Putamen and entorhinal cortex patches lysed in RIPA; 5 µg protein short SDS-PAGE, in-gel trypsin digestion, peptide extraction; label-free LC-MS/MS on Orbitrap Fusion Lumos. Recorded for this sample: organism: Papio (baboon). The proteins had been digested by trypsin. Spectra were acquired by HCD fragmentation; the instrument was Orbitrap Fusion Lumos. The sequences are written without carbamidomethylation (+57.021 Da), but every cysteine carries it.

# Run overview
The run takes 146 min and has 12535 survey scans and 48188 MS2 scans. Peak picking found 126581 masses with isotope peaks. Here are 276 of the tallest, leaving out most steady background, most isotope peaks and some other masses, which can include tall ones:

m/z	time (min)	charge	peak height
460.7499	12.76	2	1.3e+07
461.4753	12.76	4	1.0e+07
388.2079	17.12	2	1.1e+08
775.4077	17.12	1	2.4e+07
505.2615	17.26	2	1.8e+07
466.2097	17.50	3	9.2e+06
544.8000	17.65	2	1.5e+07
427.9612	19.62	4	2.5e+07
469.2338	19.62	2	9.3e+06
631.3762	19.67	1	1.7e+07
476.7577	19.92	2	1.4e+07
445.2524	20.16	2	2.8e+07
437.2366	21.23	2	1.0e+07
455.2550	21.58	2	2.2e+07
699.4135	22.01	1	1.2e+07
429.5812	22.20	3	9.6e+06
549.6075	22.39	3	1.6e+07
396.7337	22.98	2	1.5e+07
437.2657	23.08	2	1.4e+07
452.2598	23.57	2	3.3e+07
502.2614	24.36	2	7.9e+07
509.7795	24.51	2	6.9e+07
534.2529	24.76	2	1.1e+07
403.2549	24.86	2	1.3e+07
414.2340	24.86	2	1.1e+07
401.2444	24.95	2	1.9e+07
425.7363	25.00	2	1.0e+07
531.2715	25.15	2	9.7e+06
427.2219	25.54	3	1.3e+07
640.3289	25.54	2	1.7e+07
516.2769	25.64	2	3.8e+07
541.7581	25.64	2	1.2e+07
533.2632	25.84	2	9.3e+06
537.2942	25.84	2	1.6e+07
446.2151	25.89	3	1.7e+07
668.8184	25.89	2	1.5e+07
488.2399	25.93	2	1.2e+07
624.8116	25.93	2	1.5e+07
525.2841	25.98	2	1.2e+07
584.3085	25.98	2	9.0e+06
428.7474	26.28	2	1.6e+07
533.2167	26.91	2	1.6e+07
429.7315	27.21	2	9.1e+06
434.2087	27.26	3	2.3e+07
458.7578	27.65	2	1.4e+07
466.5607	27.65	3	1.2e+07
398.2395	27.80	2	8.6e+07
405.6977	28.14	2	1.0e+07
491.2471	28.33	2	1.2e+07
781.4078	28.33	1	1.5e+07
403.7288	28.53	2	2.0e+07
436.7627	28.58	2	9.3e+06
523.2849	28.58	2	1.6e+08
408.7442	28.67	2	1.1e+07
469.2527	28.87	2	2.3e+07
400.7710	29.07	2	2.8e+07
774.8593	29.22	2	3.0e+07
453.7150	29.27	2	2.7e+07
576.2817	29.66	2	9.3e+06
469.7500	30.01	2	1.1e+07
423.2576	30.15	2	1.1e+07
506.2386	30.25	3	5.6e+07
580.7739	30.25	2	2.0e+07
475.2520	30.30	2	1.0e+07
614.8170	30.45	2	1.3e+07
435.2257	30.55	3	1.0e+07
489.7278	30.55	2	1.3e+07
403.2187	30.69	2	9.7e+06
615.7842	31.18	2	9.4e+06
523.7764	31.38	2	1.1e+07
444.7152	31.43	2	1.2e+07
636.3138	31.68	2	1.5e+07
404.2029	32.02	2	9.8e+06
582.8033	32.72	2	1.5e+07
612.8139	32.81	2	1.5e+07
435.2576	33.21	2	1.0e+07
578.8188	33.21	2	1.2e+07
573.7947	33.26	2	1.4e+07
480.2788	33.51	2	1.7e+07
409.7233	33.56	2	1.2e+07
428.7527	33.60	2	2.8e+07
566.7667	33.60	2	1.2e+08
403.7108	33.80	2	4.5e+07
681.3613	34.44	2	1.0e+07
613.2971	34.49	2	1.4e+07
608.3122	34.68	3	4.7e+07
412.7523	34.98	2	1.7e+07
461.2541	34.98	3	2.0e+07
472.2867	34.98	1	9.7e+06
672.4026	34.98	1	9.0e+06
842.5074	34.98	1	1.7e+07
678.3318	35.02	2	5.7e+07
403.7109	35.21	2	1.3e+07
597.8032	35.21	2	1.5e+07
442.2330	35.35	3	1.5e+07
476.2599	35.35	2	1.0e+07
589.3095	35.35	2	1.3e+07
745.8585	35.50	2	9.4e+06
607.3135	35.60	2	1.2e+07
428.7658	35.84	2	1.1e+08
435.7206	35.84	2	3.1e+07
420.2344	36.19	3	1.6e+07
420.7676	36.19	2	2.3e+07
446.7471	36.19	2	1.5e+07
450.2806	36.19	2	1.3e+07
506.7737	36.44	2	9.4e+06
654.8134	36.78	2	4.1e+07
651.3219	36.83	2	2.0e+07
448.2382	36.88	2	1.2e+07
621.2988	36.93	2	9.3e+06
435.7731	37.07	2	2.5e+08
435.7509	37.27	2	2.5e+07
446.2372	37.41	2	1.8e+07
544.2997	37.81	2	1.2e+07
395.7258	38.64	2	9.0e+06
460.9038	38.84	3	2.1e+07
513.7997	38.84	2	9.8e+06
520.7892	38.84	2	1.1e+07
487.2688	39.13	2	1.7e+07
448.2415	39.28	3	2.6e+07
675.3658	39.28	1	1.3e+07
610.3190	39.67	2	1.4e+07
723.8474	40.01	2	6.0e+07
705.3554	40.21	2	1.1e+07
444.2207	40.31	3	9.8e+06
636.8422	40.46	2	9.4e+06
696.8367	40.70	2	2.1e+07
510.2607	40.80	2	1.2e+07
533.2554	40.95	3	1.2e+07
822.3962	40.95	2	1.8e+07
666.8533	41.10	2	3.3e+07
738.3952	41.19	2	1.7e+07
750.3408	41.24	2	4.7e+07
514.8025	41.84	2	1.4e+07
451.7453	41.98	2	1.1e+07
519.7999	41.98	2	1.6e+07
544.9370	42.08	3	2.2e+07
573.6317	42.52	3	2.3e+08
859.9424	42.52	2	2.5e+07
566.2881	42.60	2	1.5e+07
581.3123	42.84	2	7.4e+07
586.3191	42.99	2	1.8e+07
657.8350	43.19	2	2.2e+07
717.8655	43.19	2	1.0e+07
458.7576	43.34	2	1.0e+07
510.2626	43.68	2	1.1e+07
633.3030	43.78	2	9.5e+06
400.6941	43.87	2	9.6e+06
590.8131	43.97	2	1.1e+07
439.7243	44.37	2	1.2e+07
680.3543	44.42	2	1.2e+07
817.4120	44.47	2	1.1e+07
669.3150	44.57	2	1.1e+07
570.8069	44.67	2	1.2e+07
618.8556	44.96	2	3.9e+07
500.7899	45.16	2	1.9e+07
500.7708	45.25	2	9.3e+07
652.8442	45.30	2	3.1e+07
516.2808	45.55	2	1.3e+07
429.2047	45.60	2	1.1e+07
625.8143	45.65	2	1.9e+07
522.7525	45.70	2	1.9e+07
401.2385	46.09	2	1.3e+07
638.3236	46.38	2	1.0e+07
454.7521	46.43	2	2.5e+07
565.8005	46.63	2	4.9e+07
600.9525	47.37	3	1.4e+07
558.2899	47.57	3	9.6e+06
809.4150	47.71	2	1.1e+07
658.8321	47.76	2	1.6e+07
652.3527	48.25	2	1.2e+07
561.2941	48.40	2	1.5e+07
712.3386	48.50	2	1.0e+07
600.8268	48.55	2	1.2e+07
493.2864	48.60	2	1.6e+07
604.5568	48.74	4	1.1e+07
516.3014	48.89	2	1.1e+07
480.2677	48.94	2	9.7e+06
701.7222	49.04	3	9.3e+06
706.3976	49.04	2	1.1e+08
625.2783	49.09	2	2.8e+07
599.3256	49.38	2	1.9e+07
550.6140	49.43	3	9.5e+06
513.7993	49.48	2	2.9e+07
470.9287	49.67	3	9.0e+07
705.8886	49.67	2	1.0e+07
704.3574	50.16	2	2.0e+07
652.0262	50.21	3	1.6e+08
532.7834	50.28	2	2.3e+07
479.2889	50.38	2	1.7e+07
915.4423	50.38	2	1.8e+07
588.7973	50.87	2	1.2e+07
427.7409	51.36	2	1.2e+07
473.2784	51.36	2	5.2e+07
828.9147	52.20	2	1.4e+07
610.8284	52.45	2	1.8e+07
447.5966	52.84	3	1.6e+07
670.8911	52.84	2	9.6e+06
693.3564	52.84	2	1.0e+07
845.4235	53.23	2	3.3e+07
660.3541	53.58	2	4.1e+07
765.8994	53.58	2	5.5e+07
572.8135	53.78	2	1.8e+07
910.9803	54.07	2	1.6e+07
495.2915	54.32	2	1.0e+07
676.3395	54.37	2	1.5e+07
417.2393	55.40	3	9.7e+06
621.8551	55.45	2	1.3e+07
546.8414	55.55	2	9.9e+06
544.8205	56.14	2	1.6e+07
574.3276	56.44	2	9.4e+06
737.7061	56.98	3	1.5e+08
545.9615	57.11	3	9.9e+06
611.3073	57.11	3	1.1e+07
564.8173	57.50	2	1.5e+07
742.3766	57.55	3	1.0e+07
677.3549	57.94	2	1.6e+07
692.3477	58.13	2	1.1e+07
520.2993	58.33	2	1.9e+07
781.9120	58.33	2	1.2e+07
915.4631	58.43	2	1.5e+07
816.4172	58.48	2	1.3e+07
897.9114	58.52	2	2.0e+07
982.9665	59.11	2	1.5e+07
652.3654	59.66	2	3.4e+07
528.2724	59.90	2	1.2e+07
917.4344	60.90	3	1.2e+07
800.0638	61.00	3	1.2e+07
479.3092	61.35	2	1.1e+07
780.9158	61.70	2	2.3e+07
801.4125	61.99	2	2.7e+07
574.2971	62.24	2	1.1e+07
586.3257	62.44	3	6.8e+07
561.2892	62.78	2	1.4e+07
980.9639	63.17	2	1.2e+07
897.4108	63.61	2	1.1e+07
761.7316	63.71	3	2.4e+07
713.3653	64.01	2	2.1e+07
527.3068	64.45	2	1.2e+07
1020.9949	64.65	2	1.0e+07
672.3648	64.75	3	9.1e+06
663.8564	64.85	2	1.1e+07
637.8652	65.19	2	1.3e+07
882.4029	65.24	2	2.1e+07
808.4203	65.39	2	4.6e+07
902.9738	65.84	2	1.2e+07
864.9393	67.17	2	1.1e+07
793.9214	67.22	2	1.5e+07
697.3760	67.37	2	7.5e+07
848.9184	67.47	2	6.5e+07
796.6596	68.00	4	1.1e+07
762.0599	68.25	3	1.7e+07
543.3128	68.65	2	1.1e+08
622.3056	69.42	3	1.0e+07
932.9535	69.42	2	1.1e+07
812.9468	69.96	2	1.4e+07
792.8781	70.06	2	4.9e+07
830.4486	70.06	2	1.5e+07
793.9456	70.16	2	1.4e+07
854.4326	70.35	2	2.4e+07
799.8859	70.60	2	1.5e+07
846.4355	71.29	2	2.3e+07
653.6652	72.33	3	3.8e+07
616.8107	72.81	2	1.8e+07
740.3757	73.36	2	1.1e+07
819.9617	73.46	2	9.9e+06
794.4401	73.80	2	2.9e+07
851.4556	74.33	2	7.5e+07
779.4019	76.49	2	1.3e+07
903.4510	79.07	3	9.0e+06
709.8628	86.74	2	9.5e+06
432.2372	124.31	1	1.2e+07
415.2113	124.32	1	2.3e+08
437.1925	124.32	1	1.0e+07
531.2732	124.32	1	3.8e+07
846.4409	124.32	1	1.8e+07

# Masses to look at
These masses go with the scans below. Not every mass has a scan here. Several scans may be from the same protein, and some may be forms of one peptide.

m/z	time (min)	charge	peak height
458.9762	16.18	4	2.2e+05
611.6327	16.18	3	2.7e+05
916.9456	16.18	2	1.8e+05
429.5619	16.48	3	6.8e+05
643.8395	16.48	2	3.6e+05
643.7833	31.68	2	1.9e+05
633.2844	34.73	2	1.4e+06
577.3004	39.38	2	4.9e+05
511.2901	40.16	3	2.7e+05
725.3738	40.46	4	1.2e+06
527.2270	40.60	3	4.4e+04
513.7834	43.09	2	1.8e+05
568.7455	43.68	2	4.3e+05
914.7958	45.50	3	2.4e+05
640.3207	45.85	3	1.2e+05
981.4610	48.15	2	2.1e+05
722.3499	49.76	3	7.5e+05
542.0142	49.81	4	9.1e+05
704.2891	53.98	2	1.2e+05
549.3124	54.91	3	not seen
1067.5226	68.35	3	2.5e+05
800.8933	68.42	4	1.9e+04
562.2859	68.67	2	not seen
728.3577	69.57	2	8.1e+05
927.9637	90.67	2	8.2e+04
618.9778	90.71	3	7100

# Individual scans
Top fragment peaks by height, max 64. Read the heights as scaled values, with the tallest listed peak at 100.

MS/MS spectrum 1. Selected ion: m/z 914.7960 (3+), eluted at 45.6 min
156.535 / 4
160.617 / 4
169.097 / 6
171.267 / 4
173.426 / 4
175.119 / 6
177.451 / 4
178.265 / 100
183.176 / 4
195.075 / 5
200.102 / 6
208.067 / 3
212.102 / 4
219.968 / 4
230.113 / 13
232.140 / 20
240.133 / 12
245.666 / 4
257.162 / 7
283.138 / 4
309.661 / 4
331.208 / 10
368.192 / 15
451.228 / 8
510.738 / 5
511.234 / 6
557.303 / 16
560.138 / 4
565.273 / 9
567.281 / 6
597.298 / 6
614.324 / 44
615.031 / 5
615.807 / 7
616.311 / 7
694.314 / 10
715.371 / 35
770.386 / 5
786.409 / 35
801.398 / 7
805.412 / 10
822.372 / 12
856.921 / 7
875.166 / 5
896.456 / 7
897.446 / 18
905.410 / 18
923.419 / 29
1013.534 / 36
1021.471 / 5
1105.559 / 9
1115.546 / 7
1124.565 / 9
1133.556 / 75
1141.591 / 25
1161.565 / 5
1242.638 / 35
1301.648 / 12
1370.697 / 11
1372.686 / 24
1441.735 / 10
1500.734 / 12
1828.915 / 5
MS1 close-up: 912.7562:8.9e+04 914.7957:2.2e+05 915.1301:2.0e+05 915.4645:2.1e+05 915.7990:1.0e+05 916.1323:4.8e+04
Best hit: AEGLGHEQTPLPAAQTQVQATGPEVGR
Match probability: 99%
Lower-ranked matches: none
Fragment assignments: y1 175.119 | y2 232.140 | y3 331.208 | y5 557.303 | y6 614.324 | y7 715.371 | y8 786.409 | y10 1013.534 | y11 1141.591 | y12 1242.638 | y13 1370.697 | y14 1441.735 | y16²⁺ 805.412 | b6 565.273 | b6²⁺ 283.138 | b7 694.314 | b8 822.372 | b9 923.419 | b10²⁺ 510.738 | b11 1133.556 | b11²⁺ 567.281 | b12²⁺ 615.807 | b13 1301.648 | b14 1372.686 | b15 1500.734 | b16²⁺ 801.398 | b18 1828.915 | y6-NH3 597.298 | y9-H2O 896.456 | y9-NH3 897.446 | y11-NH3 1124.565 | b9-H2O 905.410 | b11-H2O 1115.546 | b17-NH3²⁺ 856.921 | a3 230.113 | a11 1105.559 | internal PA 169.097 | internal AQ 200.102 | internal PAA 240.133 | internal PAAQ 368.192 | b12²⁺ iso1 616.311

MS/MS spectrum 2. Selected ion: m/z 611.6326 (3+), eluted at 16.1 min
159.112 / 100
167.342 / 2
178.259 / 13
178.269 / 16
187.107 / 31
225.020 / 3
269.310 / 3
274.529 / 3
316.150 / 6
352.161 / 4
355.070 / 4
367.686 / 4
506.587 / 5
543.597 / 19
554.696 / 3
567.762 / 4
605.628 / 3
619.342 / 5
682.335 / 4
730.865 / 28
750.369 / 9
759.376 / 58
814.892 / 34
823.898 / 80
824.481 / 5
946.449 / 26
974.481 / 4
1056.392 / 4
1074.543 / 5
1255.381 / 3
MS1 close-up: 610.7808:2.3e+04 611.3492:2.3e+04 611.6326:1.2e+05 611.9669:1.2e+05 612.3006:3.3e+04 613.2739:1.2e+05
Best hit: SVEGPSTTKPDDKEQSK
Match probability: 99%
Lower-ranked matches: none
Fragment assignments: y5 619.342 | y6²⁺ 367.686 | y8 946.449 | y9 1074.543 | y12²⁺ 682.335 | y13²⁺ 730.865 | y14²⁺ 759.376 | y14³⁺ 506.587 | y15²⁺ 823.898 | b2 187.107 | b3 316.150 | y14-H2O²⁺ 750.369 | y15-H2O²⁺ 814.892 | a2 159.112 | precursor-H2O³⁺ 605.628

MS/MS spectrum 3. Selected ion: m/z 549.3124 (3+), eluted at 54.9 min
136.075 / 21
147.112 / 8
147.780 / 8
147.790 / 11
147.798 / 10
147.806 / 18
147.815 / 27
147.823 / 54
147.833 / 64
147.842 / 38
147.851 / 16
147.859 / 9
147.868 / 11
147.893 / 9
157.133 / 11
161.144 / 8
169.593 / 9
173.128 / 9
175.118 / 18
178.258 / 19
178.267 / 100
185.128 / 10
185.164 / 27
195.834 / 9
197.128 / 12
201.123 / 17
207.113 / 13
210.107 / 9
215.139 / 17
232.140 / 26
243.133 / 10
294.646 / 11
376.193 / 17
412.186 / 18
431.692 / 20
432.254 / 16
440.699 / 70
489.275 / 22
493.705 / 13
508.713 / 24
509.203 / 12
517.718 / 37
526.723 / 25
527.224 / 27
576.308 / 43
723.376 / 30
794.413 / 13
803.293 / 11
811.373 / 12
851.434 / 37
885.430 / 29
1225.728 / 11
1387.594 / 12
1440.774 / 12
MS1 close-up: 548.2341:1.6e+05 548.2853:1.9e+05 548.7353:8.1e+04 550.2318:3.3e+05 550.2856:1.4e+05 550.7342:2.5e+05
Best hit: LEKPLTIGAFSLNSR
Match probability: 99%
Lower-ranked matches: none
Fragment assignments: y1 175.118 | y3 376.193 | y4 489.275 | y5 576.308 | y6 723.376 | y7 794.413 | y8 851.434 | b2 243.133 | a2 215.139

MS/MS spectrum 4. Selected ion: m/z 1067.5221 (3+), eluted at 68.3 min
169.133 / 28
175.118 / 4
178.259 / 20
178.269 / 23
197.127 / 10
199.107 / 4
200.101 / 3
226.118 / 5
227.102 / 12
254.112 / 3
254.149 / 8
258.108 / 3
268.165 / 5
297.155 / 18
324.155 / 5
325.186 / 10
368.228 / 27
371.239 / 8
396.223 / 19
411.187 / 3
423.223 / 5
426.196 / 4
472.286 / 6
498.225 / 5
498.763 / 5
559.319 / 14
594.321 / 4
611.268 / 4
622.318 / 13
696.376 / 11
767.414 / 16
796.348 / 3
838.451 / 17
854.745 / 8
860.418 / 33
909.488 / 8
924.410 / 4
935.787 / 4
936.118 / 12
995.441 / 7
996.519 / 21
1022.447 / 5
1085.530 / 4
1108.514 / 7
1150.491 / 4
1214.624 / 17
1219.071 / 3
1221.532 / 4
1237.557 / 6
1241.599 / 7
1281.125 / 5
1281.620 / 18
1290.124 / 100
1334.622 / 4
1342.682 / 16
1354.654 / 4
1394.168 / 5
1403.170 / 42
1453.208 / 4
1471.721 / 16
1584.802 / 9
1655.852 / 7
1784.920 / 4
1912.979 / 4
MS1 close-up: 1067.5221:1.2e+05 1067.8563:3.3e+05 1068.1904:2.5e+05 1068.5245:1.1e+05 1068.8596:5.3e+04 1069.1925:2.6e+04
Best hit: AGAPVPEPPSEEQQQALEQFASAAAHSTPVR
Match probability: 99%
Lower-ranked matches: none
Fragment assignments: y1 175.118 | y3 371.239 | y4 472.286 | y5 559.319 | y6 696.376 | y7 767.414 | y8 838.451 | y9 909.488 | y10 996.519 | y10²⁺ 498.763 | y12 1214.624 | y13 1342.682 | y14 1471.721 | y15 1584.802 | y16 1655.852 | y23²⁺ 1241.599 | y24²⁺ 1290.124 | y25²⁺ 1354.654 | y26²⁺ 1403.170 | b3 200.101 | b4 297.155 | b5 396.223 | b7 622.318 | y24-H2O²⁺ 1281.125 | y24-NH3²⁺ 1281.620 | y26-H2O²⁺ 1394.168 | a5 368.228 | a7 594.321 | internal PV-CO 169.133 | internal PV 197.127 | internal TP 199.107 | internal GAP 226.118 | internal PE 227.102 | internal EQ 258.108 | internal APV 268.165 | internal PEP 324.155 | internal GAPV 325.186 | internal EPPS 411.187 | internal PVPE 423.223

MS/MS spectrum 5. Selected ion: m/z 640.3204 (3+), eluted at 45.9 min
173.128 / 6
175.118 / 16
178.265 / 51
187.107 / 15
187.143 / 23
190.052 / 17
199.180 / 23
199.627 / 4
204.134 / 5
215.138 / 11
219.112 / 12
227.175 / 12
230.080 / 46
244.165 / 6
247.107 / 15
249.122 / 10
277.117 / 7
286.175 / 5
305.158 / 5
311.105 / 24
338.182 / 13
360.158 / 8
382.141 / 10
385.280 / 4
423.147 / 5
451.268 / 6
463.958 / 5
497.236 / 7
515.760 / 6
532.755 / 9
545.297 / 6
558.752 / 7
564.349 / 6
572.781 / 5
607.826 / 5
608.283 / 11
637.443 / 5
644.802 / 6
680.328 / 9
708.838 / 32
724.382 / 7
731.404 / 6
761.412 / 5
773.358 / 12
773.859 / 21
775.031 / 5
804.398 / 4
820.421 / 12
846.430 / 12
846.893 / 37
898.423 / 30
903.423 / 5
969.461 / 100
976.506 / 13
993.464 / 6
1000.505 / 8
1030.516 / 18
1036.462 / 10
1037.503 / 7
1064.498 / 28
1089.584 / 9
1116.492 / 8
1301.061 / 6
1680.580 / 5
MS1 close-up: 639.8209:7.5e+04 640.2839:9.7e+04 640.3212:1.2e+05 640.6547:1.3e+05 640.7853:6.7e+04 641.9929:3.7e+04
Best hit: LLFEGAGSNPGDKTLEDR
Match probability: 99%
Lower-ranked matches: none
Fragment assignments: y1 175.118 | y6 761.412 | y9 1030.516 | y9²⁺ 515.760 | y10²⁺ 572.781 | y12²⁺ 644.802 | y13²⁺ 680.328 | y14²⁺ 708.838 | y15²⁺ 773.358 | y16²⁺ 846.893 | b2 227.175 | b10-NH3 969.461 | a2 199.180 | y15²⁺ iso1 773.859

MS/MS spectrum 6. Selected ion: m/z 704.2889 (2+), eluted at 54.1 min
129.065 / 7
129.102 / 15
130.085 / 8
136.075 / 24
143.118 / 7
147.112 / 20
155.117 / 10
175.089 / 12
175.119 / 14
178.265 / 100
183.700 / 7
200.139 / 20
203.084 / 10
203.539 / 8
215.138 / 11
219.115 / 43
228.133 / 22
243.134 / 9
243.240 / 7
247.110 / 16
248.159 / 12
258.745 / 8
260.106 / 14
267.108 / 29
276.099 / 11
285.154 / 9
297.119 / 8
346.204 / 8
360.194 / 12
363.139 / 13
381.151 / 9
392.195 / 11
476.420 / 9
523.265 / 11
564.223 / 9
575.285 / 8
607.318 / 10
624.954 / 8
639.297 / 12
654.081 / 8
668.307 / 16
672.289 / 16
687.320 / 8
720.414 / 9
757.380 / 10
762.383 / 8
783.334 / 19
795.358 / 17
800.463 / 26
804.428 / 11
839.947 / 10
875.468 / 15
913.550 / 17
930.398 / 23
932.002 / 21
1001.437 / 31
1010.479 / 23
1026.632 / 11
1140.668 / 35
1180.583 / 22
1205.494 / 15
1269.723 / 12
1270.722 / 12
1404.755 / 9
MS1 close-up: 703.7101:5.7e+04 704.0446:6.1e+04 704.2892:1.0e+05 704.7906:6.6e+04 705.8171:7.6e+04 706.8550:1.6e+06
Best hit: MAGM[Oxidation]AFDFENMK
Match probability: 99%
Lower-ranked matches: none
Fragment assignments: y1 147.112 | y3 392.195 | y5 668.307 | y6 783.334 | y7 930.398 | y8 1001.437 | y10 1205.494 | b2 203.084 | b3 260.106 | y1-H2O 129.102 | y1-NH3 130.085 | a2 175.089 | precursor-CH4SO²⁺ 672.289
Apparently also in the isolation window: HENIIGINDIIR, charge 2, m/z 703.89; its peaks: y1 175.119 | b2 267.108 | b3 381.151 | b5 607.318 | y7 800.463 | y8 913.550 | y9 1026.632 | y10 1140.668

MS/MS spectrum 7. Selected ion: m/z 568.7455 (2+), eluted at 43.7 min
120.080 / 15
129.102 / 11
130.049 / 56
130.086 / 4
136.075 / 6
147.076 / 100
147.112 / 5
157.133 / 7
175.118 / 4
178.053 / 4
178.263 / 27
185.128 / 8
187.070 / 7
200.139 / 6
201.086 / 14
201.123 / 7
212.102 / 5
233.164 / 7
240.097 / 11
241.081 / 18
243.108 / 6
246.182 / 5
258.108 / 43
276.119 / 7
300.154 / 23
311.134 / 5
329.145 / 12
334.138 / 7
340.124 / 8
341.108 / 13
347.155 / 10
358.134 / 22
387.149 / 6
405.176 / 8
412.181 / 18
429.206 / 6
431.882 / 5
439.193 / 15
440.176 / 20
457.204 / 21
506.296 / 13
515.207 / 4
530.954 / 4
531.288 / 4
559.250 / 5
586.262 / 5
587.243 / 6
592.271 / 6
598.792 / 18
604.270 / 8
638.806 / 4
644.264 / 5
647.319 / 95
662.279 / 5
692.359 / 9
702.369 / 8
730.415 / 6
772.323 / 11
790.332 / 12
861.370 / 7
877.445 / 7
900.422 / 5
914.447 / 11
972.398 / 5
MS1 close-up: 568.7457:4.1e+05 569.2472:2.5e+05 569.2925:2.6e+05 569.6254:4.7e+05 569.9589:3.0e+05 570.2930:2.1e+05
Best hit: QNDVFGEAEQ
Match probability: 99%
Lower-ranked matches: none
Fragment assignments: y1 147.076 | y2 276.119 | y3 347.155 | b2 243.108 | b3 358.134 | b4 457.204 | b5 604.270 | b7 790.332 | b8 861.370 | y1-NH3 130.049 | y2-H2O 258.108 | y3-H2O 329.145 | y5-H2O 515.207 | y6-H2O 662.279 | b3-H2O 340.124 | b3-NH3 341.108 | b4-H2O 439.193 | b4-NH3 440.176 | b5-H2O 586.262 | b5-NH3 587.243 | b6-NH3 644.264 | b7-H2O 772.323 | b9-H2O 972.398 | a4 429.206 | internal GE 187.070 | internal EA 201.086 | internal FGE 334.138 | internal GEAE 387.149 | internal FGEA 405.176 | immonium F 120.080

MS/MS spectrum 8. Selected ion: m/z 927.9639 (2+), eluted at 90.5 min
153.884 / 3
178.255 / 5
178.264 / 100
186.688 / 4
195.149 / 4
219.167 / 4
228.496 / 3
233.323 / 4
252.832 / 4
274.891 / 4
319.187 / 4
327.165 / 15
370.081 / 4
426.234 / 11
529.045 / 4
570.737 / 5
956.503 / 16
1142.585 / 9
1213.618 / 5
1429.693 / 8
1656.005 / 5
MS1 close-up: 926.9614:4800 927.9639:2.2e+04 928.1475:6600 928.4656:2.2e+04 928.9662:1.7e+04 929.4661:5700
Best hit: [Acetyl]-AAAAVSEAWPELELAER
Match probability: 90%
Lower-ranked matches: none
Fragment assignments: y8 956.503 | y9 1142.585 | y10 1213.618 | y12 1429.693 | b4 327.165 | b5 426.234

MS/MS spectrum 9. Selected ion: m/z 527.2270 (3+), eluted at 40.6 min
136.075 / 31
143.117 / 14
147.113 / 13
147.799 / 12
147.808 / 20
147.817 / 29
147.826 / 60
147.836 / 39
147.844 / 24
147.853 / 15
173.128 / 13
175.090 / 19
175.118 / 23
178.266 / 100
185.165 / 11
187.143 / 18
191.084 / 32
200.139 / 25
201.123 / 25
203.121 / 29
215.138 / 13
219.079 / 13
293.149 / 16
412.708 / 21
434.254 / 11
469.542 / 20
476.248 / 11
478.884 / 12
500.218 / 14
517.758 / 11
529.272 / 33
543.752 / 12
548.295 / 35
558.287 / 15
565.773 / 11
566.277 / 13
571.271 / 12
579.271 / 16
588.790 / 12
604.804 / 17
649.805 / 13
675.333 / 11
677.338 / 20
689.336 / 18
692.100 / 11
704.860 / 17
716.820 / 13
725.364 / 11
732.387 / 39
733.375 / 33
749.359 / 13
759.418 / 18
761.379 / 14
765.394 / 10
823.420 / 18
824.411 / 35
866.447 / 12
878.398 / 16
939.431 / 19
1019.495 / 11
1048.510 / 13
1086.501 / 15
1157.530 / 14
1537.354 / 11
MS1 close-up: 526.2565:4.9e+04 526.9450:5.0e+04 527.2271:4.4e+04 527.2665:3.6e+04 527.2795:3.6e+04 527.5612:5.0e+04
Best hit: M[Oxidation]AGM[Oxidation]AFDFENMKR
Match probability: 99%
Lower-ranked matches: none
Fragment assignments: y1 175.118 | y3 434.254 | y4 548.295 | y5 677.338 | y6 824.411 | y6²⁺ 412.708 | y7 939.431 | y8 1086.501 | y8²⁺ 543.752 | y9 1157.530 | y9²⁺ 579.271 | y12²⁺ 716.820 | b2 219.079 | a2 191.084

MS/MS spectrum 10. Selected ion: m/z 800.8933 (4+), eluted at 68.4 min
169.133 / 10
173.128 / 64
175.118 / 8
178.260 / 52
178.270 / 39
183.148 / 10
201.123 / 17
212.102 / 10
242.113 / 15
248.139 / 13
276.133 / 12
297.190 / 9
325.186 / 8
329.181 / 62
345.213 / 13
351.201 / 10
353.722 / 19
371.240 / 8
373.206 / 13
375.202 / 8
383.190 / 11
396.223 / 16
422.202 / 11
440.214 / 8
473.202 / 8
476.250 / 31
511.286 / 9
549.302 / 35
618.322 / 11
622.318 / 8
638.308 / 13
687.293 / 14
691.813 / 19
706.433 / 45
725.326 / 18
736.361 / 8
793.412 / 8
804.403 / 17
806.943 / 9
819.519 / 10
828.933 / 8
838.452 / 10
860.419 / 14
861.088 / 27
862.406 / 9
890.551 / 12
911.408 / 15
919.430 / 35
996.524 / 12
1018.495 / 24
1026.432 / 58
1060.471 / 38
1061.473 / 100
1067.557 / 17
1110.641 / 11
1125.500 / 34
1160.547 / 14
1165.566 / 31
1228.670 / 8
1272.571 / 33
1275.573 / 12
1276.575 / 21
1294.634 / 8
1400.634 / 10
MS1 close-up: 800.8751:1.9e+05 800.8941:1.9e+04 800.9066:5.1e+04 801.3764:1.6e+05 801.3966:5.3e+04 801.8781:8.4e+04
The same neutral mass as scan 4, at another charge and at about the same time. Shared peaks include that scan's b5, b7, y1, y3, y8 and y10.
Best hit: AGAPVPEPPSEEQQQALEQFASAAAHSTPVR
Match probability: 90%
Lower-ranked matches: none
Fragment assignments: y1 175.118 | y3 371.240 | y8 838.452 | y10 996.524 | y11 1067.557 | y14²⁺ 736.361 | y24³⁺ 860.419 | b5 396.223 | b7 622.318 | y7-H2O²⁺ 375.202 | b13-NH3 1272.571 | b14-NH3 1400.634

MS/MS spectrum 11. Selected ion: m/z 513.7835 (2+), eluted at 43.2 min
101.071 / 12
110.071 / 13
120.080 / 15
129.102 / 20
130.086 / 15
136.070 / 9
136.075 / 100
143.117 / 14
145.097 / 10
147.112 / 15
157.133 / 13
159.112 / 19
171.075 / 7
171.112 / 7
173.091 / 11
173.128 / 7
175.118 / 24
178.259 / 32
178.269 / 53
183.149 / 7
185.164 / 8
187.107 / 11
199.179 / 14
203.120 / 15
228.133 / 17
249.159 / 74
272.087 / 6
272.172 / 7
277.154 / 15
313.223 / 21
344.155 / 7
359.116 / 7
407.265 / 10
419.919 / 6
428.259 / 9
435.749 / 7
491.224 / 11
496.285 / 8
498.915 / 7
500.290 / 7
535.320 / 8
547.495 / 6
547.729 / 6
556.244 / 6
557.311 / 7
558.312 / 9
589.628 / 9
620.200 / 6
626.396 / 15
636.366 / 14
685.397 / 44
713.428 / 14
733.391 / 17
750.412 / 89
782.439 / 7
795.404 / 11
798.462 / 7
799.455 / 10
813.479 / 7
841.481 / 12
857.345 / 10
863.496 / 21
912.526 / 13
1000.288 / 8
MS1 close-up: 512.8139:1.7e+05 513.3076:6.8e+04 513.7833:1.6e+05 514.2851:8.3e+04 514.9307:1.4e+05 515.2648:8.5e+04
Best hit: YLNTQFIK
Match probability: 99%
Lower-ranked matches: none
Fragment assignments: y1 147.112 | y3 407.265 | y4 535.320 | y5 636.366 | y6 750.412 | y7 863.496 | b2 277.154 | y1-H2O 129.102 | y1-NH3 130.086 | y6-NH3 733.391 | a2 249.159 | internal NTQ 344.155 | internal NTQF 491.224 | immonium Q 101.071 | immonium F 120.080 | immonium Y 136.075

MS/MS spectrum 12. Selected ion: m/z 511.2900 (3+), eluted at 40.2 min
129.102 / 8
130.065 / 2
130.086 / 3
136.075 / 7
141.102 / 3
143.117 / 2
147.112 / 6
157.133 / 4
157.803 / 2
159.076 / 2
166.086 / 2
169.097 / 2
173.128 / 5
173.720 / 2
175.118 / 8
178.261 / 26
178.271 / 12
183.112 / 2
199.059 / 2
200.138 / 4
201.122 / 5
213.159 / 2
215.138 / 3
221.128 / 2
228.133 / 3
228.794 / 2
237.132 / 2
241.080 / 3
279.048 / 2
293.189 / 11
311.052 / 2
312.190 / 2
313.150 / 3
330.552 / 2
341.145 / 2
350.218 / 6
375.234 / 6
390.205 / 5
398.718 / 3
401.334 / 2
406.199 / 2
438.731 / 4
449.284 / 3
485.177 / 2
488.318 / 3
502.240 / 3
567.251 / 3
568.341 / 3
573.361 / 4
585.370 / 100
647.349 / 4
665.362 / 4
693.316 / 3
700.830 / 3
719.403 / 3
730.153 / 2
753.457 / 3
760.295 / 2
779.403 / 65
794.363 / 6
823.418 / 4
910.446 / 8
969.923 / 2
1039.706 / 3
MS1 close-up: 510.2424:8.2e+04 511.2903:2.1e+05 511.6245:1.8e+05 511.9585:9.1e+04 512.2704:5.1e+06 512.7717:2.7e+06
Best hit: VLHVSENPAPLTVR
Match probability: 99%
Lower-ranked matches: none
Fragment assignments: y1 175.118 | y3 375.234 | y4 488.318 | y5 585.370 | y5²⁺ 293.189 | y7 753.457 | b2 213.159 | b3 350.218 | b4 449.284 | b6 665.362 | b7 779.403 | b7²⁺ 390.205 | b8²⁺ 438.731 | y5-NH3 568.341 | b6-H2O 647.349 | internal PA-CO 141.102 | internal PA 169.097 | internal TV-CO 173.128 | internal TV-H2O 183.112 | internal TV 201.122 | internal LT 215.138 | internal HV 237.132 | internal PLT 312.190 | internal ENP 341.145

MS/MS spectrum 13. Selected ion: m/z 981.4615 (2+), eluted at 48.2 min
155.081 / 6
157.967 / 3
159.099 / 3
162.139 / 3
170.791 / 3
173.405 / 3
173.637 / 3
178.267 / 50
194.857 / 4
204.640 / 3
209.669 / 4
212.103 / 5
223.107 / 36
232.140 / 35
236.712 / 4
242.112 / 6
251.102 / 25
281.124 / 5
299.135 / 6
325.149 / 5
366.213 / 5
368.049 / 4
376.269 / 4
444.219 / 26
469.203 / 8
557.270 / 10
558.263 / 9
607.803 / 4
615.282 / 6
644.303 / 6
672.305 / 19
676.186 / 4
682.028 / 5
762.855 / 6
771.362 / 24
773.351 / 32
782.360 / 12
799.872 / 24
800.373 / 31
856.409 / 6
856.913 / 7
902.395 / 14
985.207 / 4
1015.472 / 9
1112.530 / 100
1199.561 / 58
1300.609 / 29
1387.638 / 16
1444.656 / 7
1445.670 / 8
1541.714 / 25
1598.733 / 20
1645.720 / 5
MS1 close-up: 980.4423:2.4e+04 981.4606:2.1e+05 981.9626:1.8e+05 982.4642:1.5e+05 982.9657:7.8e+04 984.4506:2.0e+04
Best hit: SYLGPGSTSPLETGGNPN[Deamidated]GR
Match probability: 99%
Lower-ranked matches: none
Fragment assignments: y2 232.140 | y4 444.219 | y5 558.263 | y6 615.282 | y7 672.305 | y8 773.351 | y9 902.395 | y10 1015.472 | y11 1112.530 | y12 1199.561 | y13 1300.609 | y14 1387.638 | y15 1444.656 | y16 1541.714 | y16²⁺ 771.362 | y17 1598.733 | y17²⁺ 799.872 | y18²⁺ 856.409 | b2 251.102 | b6-H2O 557.270 | b7-H2O 644.303 | a2 223.107 | internal GP 155.081 | internal NP 212.103 | internal PGS 242.112 | internal GPGS 299.135 | y17²⁺ iso1 800.373 | y18²⁺ iso1 856.913 | y15 iso1 1445.670

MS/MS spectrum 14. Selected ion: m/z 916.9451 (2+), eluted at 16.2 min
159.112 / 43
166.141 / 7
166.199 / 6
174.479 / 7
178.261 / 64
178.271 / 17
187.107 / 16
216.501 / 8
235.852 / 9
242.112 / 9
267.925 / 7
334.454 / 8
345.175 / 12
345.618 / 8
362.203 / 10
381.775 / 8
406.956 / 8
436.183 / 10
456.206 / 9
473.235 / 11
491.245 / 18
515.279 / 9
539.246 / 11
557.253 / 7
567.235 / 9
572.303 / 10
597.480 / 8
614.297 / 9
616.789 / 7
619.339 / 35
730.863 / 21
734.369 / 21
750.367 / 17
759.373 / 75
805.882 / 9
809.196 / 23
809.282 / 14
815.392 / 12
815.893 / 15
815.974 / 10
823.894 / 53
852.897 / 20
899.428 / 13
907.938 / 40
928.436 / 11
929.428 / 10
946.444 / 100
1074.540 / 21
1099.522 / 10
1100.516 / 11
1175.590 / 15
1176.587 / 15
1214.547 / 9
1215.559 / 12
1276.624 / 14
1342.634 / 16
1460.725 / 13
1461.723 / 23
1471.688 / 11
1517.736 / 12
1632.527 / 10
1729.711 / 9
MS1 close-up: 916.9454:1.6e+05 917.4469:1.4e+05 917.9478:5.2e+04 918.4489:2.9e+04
The same neutral mass as scan 2, at another charge and at about the same time. The peaks in common include scan 2's b2, y5, y8, y9, y13²⁺, y14²⁺ and y15²⁺.
Best hit: SVEGPSTTKPDDKEQSK
Match probability: 99%
Lower-ranked matches: none
Fragment assignments: y3 362.203 | y4 491.245 | y5 619.339 | y6 734.369 | y8 946.444 | y9 1074.540 | y10 1175.590 | y11 1276.624 | y13 1460.725 | y13²⁺ 730.863 | y14 1517.736 | y14²⁺ 759.373 | y15²⁺ 823.894 | b2 187.107 | b6 557.253 | b11 1099.522 | b12 1214.547 | b13 1342.634 | b14 1471.688 | y3-NH3 345.175 | y4-H2O 473.235 | y8-H2O 928.436 | y14-H2O²⁺ 750.367 | b6-H2O 539.246 | a2 159.112 | precursor-H2O²⁺ 907.938 | internal GPS 242.112 | internal KPDD 456.206 | internal PSTTK 515.279 | y10 iso1 1176.587 | b12 iso1 1215.559

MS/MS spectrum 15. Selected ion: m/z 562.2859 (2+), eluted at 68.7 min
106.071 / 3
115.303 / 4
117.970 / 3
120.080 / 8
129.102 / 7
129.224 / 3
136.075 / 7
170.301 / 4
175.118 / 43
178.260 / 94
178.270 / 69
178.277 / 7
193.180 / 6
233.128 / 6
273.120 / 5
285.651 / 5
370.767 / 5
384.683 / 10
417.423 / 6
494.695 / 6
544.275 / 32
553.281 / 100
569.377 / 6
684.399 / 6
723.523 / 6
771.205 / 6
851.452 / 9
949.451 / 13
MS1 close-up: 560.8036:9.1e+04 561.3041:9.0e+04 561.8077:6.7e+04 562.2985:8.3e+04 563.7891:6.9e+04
Best hit: no confident match

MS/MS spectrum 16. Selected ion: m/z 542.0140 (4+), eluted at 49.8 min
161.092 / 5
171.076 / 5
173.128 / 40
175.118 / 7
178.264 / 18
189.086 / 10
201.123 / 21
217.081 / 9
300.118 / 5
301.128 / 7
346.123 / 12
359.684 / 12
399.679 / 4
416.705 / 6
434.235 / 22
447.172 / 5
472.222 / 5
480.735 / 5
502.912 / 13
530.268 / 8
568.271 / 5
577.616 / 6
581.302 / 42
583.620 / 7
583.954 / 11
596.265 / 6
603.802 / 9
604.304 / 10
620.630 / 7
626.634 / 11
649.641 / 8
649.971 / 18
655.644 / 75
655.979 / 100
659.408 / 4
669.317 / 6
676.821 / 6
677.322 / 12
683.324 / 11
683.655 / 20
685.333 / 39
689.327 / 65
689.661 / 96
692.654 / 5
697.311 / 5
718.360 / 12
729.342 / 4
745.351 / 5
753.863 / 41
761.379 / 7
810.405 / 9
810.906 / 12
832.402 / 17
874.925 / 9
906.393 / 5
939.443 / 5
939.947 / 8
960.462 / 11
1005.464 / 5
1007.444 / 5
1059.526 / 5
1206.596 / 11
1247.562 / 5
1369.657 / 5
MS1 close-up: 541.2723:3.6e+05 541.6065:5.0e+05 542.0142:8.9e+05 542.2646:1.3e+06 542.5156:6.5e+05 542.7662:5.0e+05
Best hit: VTSEELHYFVQNHFTSAR
Match probability: 99%
Lower-ranked matches: none
Fragment assignments: y1 175.118 | y4 434.235 | y5 581.302 | y6 718.360 | y6²⁺ 359.684 | y7 832.402 | y7²⁺ 416.705 | y8 960.462 | y8²⁺ 480.735 | y9 1059.526 | y9²⁺ 530.268 | y10 1206.596 | y10²⁺ 603.802 | y11 1369.657 | y11²⁺ 685.333 | y12²⁺ 753.863 | y12³⁺ 502.912 | y13²⁺ 810.405 | y14²⁺ 874.925 | y14³⁺ 583.620 | y15²⁺ 939.443 | y15³⁺ 626.634 | y16³⁺ 655.644 | y17³⁺ 689.327 | b2 201.123 | y8-NH3²⁺ 472.222 | y11-NH3²⁺ 676.821 | y12-NH3²⁺ 745.351 | a2 173.128 | internal TS-CO 161.092 | internal TS-H2O 171.076 | internal TS 189.086 | internal SE 217.081 | internal HY 301.128 | internal SEE 346.123 | internal TSEE 447.172 | y14³⁺ iso1 583.954 | y10²⁺ iso1 604.304 | y16³⁺ iso1 655.979 | y17³⁺ iso1 689.661 | y13²⁺ iso1 810.906 | y15²⁺ iso1 939.947

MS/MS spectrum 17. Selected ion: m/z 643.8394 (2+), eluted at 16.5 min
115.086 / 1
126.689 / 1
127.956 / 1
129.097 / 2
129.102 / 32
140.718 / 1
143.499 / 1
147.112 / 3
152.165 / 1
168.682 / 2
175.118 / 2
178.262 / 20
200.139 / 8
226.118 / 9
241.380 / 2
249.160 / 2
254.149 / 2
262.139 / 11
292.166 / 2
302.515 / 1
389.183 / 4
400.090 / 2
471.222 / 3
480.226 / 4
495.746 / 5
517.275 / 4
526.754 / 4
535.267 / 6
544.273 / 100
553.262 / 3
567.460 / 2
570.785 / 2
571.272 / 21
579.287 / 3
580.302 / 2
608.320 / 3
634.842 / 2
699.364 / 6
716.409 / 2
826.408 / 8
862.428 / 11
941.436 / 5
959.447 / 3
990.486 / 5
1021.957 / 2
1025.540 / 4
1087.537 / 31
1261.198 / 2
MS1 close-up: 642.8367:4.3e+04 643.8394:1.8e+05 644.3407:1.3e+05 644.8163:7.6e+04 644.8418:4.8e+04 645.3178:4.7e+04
Best hit: AKPQYKPPDDK
Match probability: 99%
Lower-ranked matches: none
Fragment assignments: y1 147.112 | y2 262.139 | y5 571.272 | y6 699.364 | y7 862.428 | y8 990.486 | y8²⁺ 495.746 | y9 1087.537 | y9²⁺ 544.273 | y10²⁺ 608.320 | b2 200.139 | b6 716.409 | b9 1025.540 | b10²⁺ 570.785 | y1-H2O 129.102 | y5-H2O 553.262 | y9-H2O²⁺ 535.267 | internal PQ 226.118 | internal YK 292.166 | internal PQY 389.183 | internal KPQY 517.275

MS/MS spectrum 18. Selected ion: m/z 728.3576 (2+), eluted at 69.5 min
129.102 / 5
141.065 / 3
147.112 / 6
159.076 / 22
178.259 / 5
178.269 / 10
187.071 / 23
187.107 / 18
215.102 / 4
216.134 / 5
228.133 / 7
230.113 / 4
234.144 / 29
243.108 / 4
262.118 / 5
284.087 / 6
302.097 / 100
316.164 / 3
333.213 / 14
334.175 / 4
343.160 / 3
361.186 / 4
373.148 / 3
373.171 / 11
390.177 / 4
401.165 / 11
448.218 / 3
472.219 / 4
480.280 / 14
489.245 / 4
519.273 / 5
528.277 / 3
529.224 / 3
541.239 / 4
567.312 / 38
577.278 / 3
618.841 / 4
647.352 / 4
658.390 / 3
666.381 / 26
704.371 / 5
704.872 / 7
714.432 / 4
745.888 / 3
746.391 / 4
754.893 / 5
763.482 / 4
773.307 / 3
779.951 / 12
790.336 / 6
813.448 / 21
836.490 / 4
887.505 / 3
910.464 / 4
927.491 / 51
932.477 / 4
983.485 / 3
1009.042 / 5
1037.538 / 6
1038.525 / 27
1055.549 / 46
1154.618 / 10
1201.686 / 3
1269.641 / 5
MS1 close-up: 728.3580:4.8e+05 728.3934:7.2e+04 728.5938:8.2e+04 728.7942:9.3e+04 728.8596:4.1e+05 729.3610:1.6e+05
Best hit: DADVQNFVSFVSK
Match probability: 99%
Lower-ranked matches: none
Fragment assignments: y1 147.112 | y2 234.144 | y3 333.213 | y4 480.280 | y5 567.312 | y6 666.381 | y7 813.448 | y8 927.491 | y9 1055.549 | y9²⁺ 528.277 | y10 1154.618 | y11 1269.641 | b2 187.071 | b3 302.097 | b4 401.165 | b5 529.224 | b7 790.336 | y1-H2O 129.102 | y2-H2O 216.134 | y8-NH3 910.464 | y9-H2O 1037.538 | y9-NH3 1038.525 | y9-H2O²⁺ 519.273 | b3-H2O 284.087 | b7-NH3 773.307 | a2 159.076 | a4 373.171 | internal VS 187.107 | internal DV 215.102 | internal VQ 228.133 | internal QN 243.108 | internal NF 262.118 | internal FVS-H2O 316.164 | internal FVS 334.175 | internal DVQ 343.160 | internal NFV 361.186 | internal QNF 390.177 | internal NFVS 448.218 | internal VQNF 489.245

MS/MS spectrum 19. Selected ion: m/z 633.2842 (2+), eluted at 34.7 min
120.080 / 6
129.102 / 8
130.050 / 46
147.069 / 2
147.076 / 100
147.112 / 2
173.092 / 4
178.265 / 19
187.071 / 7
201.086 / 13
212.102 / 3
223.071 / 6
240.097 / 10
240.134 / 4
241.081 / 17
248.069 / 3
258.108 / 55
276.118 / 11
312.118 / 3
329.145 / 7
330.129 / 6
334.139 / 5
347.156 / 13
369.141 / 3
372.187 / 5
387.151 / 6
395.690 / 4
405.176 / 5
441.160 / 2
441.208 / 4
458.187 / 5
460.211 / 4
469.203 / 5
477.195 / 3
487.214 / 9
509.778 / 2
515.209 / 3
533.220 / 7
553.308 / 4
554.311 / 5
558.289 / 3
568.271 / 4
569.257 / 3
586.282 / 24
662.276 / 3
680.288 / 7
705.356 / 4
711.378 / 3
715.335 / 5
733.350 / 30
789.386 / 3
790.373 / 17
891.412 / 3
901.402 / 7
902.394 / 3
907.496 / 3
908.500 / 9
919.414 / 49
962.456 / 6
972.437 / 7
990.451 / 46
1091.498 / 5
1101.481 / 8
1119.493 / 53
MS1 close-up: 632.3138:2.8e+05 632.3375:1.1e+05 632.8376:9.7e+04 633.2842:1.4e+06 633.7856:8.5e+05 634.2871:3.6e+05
Against scan 7, the neutral mass is about 129.08 Da heavier. Shared peaks include that scan's y1, y2 and y3. Shifted by that mass: scan 7's b2 to 372.187 (b3 here), b3 to 487.214 (b4 here), b4 to 586.282 (b5 here), b5 to 733.350 (b6 here), b7 to 919.414 (b8 here).
Best hit: KQN[Deamidated]DVFGEAEQ
Match probability: 95%
Lower-ranked matches: none
Fragment assignments: y1 147.076 | y2 276.118 | y3 347.156 | y5 533.220 | y6 680.288 | b3 372.187 | b4 487.214 | b5 586.282 | b6 733.350 | b7 790.373 | b7²⁺ 395.690 | b8 919.414 | b8²⁺ 460.211 | b9 990.451 | b10 1119.493 | y1-NH3 130.050 | y2-H2O 258.108 | y3-H2O 329.145 | y3-NH3 330.129 | y4-H2O 458.187 | y5-H2O 515.209 | y6-H2O 662.276 | b2-NH3 240.134 | b4-H2O 469.203 | b5-H2O 568.271 | b5-NH3 569.257 | b6-H2O 715.335 | b8-H2O 901.402 | b8-NH3 902.394 | b9-H2O 972.437 | b10-H2O 1101.481 | a5 558.289 | a6 705.356 | a9 962.456 | a10 1091.498 | internal EA-CO 173.092 | internal GE 187.071 | internal EA 201.086 | internal FGE 334.139 | internal GEAE 387.151 | internal FGEA 405.176 | internal N[Deamidated]DVF 477.195 | immonium F 120.080

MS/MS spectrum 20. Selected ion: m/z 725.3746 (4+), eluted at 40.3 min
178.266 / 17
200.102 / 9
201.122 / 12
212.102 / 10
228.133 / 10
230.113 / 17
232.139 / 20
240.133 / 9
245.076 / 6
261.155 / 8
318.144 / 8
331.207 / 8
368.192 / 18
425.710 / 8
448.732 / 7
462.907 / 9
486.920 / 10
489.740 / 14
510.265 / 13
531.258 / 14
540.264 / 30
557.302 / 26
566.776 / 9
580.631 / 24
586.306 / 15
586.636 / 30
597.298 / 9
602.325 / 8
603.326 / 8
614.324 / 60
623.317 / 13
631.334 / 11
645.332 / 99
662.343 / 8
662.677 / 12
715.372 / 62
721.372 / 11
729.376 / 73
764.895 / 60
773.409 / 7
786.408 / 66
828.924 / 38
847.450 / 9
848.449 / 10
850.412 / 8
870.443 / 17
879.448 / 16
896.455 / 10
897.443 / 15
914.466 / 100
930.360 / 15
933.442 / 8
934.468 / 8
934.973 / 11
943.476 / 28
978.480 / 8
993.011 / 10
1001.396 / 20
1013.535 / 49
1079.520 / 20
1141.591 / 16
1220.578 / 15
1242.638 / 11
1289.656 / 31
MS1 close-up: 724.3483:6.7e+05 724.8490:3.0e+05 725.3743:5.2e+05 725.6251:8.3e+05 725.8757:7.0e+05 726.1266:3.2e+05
Relative to scan 1, the neutral mass is about 156.10 Da heavier. The peaks in common include that scan's y3, y5, y6, y7, y8, y10, y11 and y12. Shifted by that mass: that scan's b6 to 721.372 (b7 here), b7 to 850.412 (b8 here), b8 to 978.480 (b9 here), b9 to 1079.520 (b10 here), b11 to 1289.656 (b12 here).
Best hit: RAEGLGHEQTPLPAAQTQVQATGPEVGR
Match probability: 99%
Lower-ranked matches: none
Fragment assignments: y2 232.139 | y3 331.207 | y5 557.302 | y6 614.324 | y7 715.372 | y8 786.408 | y9 914.466 | y10 1013.535 | y11 1141.591 | y12 1242.638 | b7 721.372 | b8 850.412 | b8²⁺ 425.710 | b9 978.480 | b9²⁺ 489.740 | b10 1079.520 | b10²⁺ 540.264 | b12 1289.656 | b12²⁺ 645.332 | b13³⁺ 462.907 | b14²⁺ 729.376 | b15²⁺ 764.895 | b15³⁺ 510.265 | b16²⁺ 828.924 | b17²⁺ 879.448 | b17³⁺ 586.636 | b18²⁺ 943.476 | b19²⁺ 993.011 | b19³⁺ 662.343 | y6-NH3 597.298 | y9-H2O 896.455 | y9-NH3 897.443 | y9-H2O²⁺ 448.732 | b10-H2O²⁺ 531.258 | b17-H2O²⁺ 870.443 | b18-H2O²⁺ 934.468 | internal AQ 200.102 | internal QT-H2O 212.102 | internal QV 228.133 | internal QT 230.113 | internal PAA 240.133 | internal PAAQ 368.192 | b19³⁺ iso1 662.677 | b18-H2O²⁺ iso1 934.973

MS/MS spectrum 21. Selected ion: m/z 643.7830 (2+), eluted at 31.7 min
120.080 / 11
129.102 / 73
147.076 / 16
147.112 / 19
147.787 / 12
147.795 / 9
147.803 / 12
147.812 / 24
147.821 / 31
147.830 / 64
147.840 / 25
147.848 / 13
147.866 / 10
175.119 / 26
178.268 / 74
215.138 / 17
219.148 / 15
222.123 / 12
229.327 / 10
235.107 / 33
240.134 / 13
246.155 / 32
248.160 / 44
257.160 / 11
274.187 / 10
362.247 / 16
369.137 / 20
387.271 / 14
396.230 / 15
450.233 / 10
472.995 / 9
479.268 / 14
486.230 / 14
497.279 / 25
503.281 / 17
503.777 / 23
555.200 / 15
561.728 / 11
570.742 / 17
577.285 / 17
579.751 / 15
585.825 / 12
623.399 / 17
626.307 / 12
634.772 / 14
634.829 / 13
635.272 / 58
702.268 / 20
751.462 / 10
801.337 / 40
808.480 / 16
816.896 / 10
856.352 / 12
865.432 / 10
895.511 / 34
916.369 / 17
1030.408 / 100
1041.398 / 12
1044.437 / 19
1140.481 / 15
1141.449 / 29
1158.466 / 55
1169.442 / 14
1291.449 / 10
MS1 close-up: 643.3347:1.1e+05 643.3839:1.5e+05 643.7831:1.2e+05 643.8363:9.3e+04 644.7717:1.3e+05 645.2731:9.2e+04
Best hit: KQNDVFGEAEQ and a sodium ion in place of a proton (+21.982 Da), position not fixed by the fragments
Match probability: 90%
Lower-ranked matches: none
Fragment assignments: y1 147.076 | y3 369.137 | y5 555.200 | y6 702.268 | y7 801.337 | y8 916.369 | y9 1030.408 | y10 1158.466 | b2 257.160 | b4 486.230 | b10 1140.481 | b2-NH3 240.134 | precursor-H2O²⁺ 634.772 | precursor-NH3²⁺ 635.272 | immonium F 120.080

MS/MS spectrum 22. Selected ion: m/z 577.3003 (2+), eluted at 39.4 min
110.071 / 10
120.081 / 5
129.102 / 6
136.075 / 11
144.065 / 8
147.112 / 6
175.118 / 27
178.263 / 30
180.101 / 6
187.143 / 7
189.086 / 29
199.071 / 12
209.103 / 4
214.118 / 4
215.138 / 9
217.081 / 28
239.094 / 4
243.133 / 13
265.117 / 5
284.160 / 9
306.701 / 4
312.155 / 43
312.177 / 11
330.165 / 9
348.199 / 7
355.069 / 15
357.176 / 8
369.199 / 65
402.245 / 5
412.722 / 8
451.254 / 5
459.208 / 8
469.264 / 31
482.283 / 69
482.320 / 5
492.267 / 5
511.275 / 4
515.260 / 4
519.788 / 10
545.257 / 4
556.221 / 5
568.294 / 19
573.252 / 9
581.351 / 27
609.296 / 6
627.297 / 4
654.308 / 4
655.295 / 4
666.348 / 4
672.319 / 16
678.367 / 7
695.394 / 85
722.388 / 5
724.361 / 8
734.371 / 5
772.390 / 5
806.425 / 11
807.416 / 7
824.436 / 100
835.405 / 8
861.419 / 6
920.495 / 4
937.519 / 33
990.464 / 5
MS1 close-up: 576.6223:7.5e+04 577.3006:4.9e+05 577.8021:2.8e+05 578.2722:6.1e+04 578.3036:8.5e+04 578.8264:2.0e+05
Best hit: DTLENVIGHR
Match probability: 99%
Lower-ranked matches: none
Fragment assignments: y1 175.118 | y2 312.177 | y3 369.199 | y4 482.283 | y5 581.351 | y6 695.394 | y6²⁺ 348.199 | y7 824.436 | y7²⁺ 412.722 | y8 937.519 | y8²⁺ 469.264 | y9²⁺ 519.788 | b2 217.081 | b3 330.165 | b4 459.208 | b5 573.252 | b6 672.319 | y6-NH3 678.367 | y7-H2O 806.425 | y7-NH3 807.416 | y8-NH3 920.495 | y9-NH3²⁺ 511.275 | b2-H2O 199.071 | b3-H2O 312.155 | b5-NH3 556.221 | b6-H2O 654.308 | b6-NH3 655.295 | a2 189.086 | a5 545.257 | precursor-H2O²⁺ 568.294 | internal TL-CO 187.143 | internal NV 214.118 | internal TL 215.138 | internal LE 243.133 | internal LEN 357.176 | immonium H 110.071

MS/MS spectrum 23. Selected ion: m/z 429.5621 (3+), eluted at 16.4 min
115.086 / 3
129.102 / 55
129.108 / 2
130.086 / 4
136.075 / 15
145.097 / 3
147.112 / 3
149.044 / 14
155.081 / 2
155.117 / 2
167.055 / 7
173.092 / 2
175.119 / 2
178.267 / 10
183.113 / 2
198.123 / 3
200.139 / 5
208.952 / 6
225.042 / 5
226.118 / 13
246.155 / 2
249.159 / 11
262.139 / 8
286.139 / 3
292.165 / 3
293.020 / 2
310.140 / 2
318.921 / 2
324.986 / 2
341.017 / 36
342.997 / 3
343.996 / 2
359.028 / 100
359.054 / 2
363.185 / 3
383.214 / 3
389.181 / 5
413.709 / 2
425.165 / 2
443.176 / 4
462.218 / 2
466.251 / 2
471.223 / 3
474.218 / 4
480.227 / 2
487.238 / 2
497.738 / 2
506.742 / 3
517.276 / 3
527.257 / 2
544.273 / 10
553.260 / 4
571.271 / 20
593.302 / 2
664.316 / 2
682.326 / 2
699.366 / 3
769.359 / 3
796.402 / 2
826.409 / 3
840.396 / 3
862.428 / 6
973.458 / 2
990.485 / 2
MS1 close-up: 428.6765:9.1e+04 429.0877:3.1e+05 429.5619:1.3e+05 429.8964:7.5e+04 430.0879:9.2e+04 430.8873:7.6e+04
The same neutral mass as scan 17, in a different charge state and at about the same time. Shared peaks include that scan's b2, y1, y2, y5, y6, y7, y8 and y9²⁺.
Best hit: AKPQYKPPDDK
Match probability: 99%
Lower-ranked matches: none
Fragment assignments: y1 147.112 | y2 262.139 | y4 474.218 | y5 571.271 | y5²⁺ 286.139 | y6 699.366 | y7 862.428 | y8 990.485 | y9²⁺ 544.273 | y9³⁺ 363.185 | b2 200.139 | y1-H2O 129.102 | y1-NH3 130.086 | y5-H2O 553.260 | y8-NH3 973.458 | y8-NH3²⁺ 487.238 | b2-NH3 183.113 | internal PPD 310.140 | internal PQY 389.181 | internal PPDD 425.165 | internal KPQY 517.276 | immonium Y 136.075

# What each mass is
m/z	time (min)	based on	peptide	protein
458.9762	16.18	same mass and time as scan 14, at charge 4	SVEGPSTTKPDDKEQSK	MAP6
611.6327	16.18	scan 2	SVEGPSTTKPDDKEQSK	MAP6
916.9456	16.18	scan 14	SVEGPSTTKPDDKEQSK	MAP6
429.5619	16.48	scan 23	AKPQYKPPDDK	MAP6
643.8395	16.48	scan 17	AKPQYKPPDDK	MAP6
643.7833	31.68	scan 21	KQNDVFGEAEQ + a sodium ion in place of a proton (+21.982 Da) (site open)	GDI1
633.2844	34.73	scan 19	KQN[Deamidated]DVFGEAEQ	GDI1
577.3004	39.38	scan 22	DTLENVIGHR	ECI1
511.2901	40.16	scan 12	VLHVSENPAPLTVR	LRRC47
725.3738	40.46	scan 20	RAEGLGHEQTPLPAAQTQVQATGPEVGR	MAP6
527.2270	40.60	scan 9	M[Oxidation]AGM[Oxidation]AFDFENMKR	GDI1
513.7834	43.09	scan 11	YLNTQFIK	CUL2
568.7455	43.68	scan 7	QNDVFGEAEQ	GDI1
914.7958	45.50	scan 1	AEGLGHEQTPLPAAQTQVQATGPEVGR	MAP6
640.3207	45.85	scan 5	LLFEGAGSNPGDKTLEDR	ATP6V0D1
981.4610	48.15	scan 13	SYLGPGSTSPLETGGNPN[Deamidated]GR	SLC6A17
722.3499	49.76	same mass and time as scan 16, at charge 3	VTSEELHYFVQNHFTSAR	UQCRC2
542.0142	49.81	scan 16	VTSEELHYFVQNHFTSAR	UQCRC2
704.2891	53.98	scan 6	MAGM[Oxidation]AFDFENMK	GDI1
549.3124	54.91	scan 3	LEKPLTIGAFSLNSR	CPNE5
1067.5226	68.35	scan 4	AGAPVPEPPSEEQQQALEQFASAAAHSTPVR	EPB41L3
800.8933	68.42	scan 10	AGAPVPEPPSEEQQQALEQFASAAAHSTPVR	EPB41L3
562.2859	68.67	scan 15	unassigned	-
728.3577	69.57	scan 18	DADVQNFVSFVSK	ECI1
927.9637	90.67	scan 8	[Acetyl]-AAAAVSEAWPELELAER	LRRC47
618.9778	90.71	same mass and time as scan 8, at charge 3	[Acetyl]-AAAAVSEAWPELELAER	LRRC47

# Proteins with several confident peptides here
- Scans 1, 2, 14, 17, 20 and 23: 4 peptides of Microtubule associated protein 6 (MAP6, A0A8I5NZJ8, Papio anubis). These scans cover residues 251-278, 320-330 and 413-429 of its 792 residues.
- Scans 6, 7, 9, 19 and 21: 4 peptides of Rab GDP dissociation inhibitor (GDI1, A0A2I3M2R1, Papio anubis). These scans cover residues 454-477 of its 477 residues.
- Scans 8 and 12: 2 peptides of Leucine rich repeat containing 47 (LRRC47, A0A096N6G3, Papio anubis). These scans cover residues 2-18 and 328-341 of its 600 residues.
- Scans 18 and 22: 2 peptides of Enoyl-CoA delta isomerase 1, mitochondrial (ECI1, A0A8I5N556, Papio anubis). These scans cover residues 274-283 and 354-366 of its 385 residues.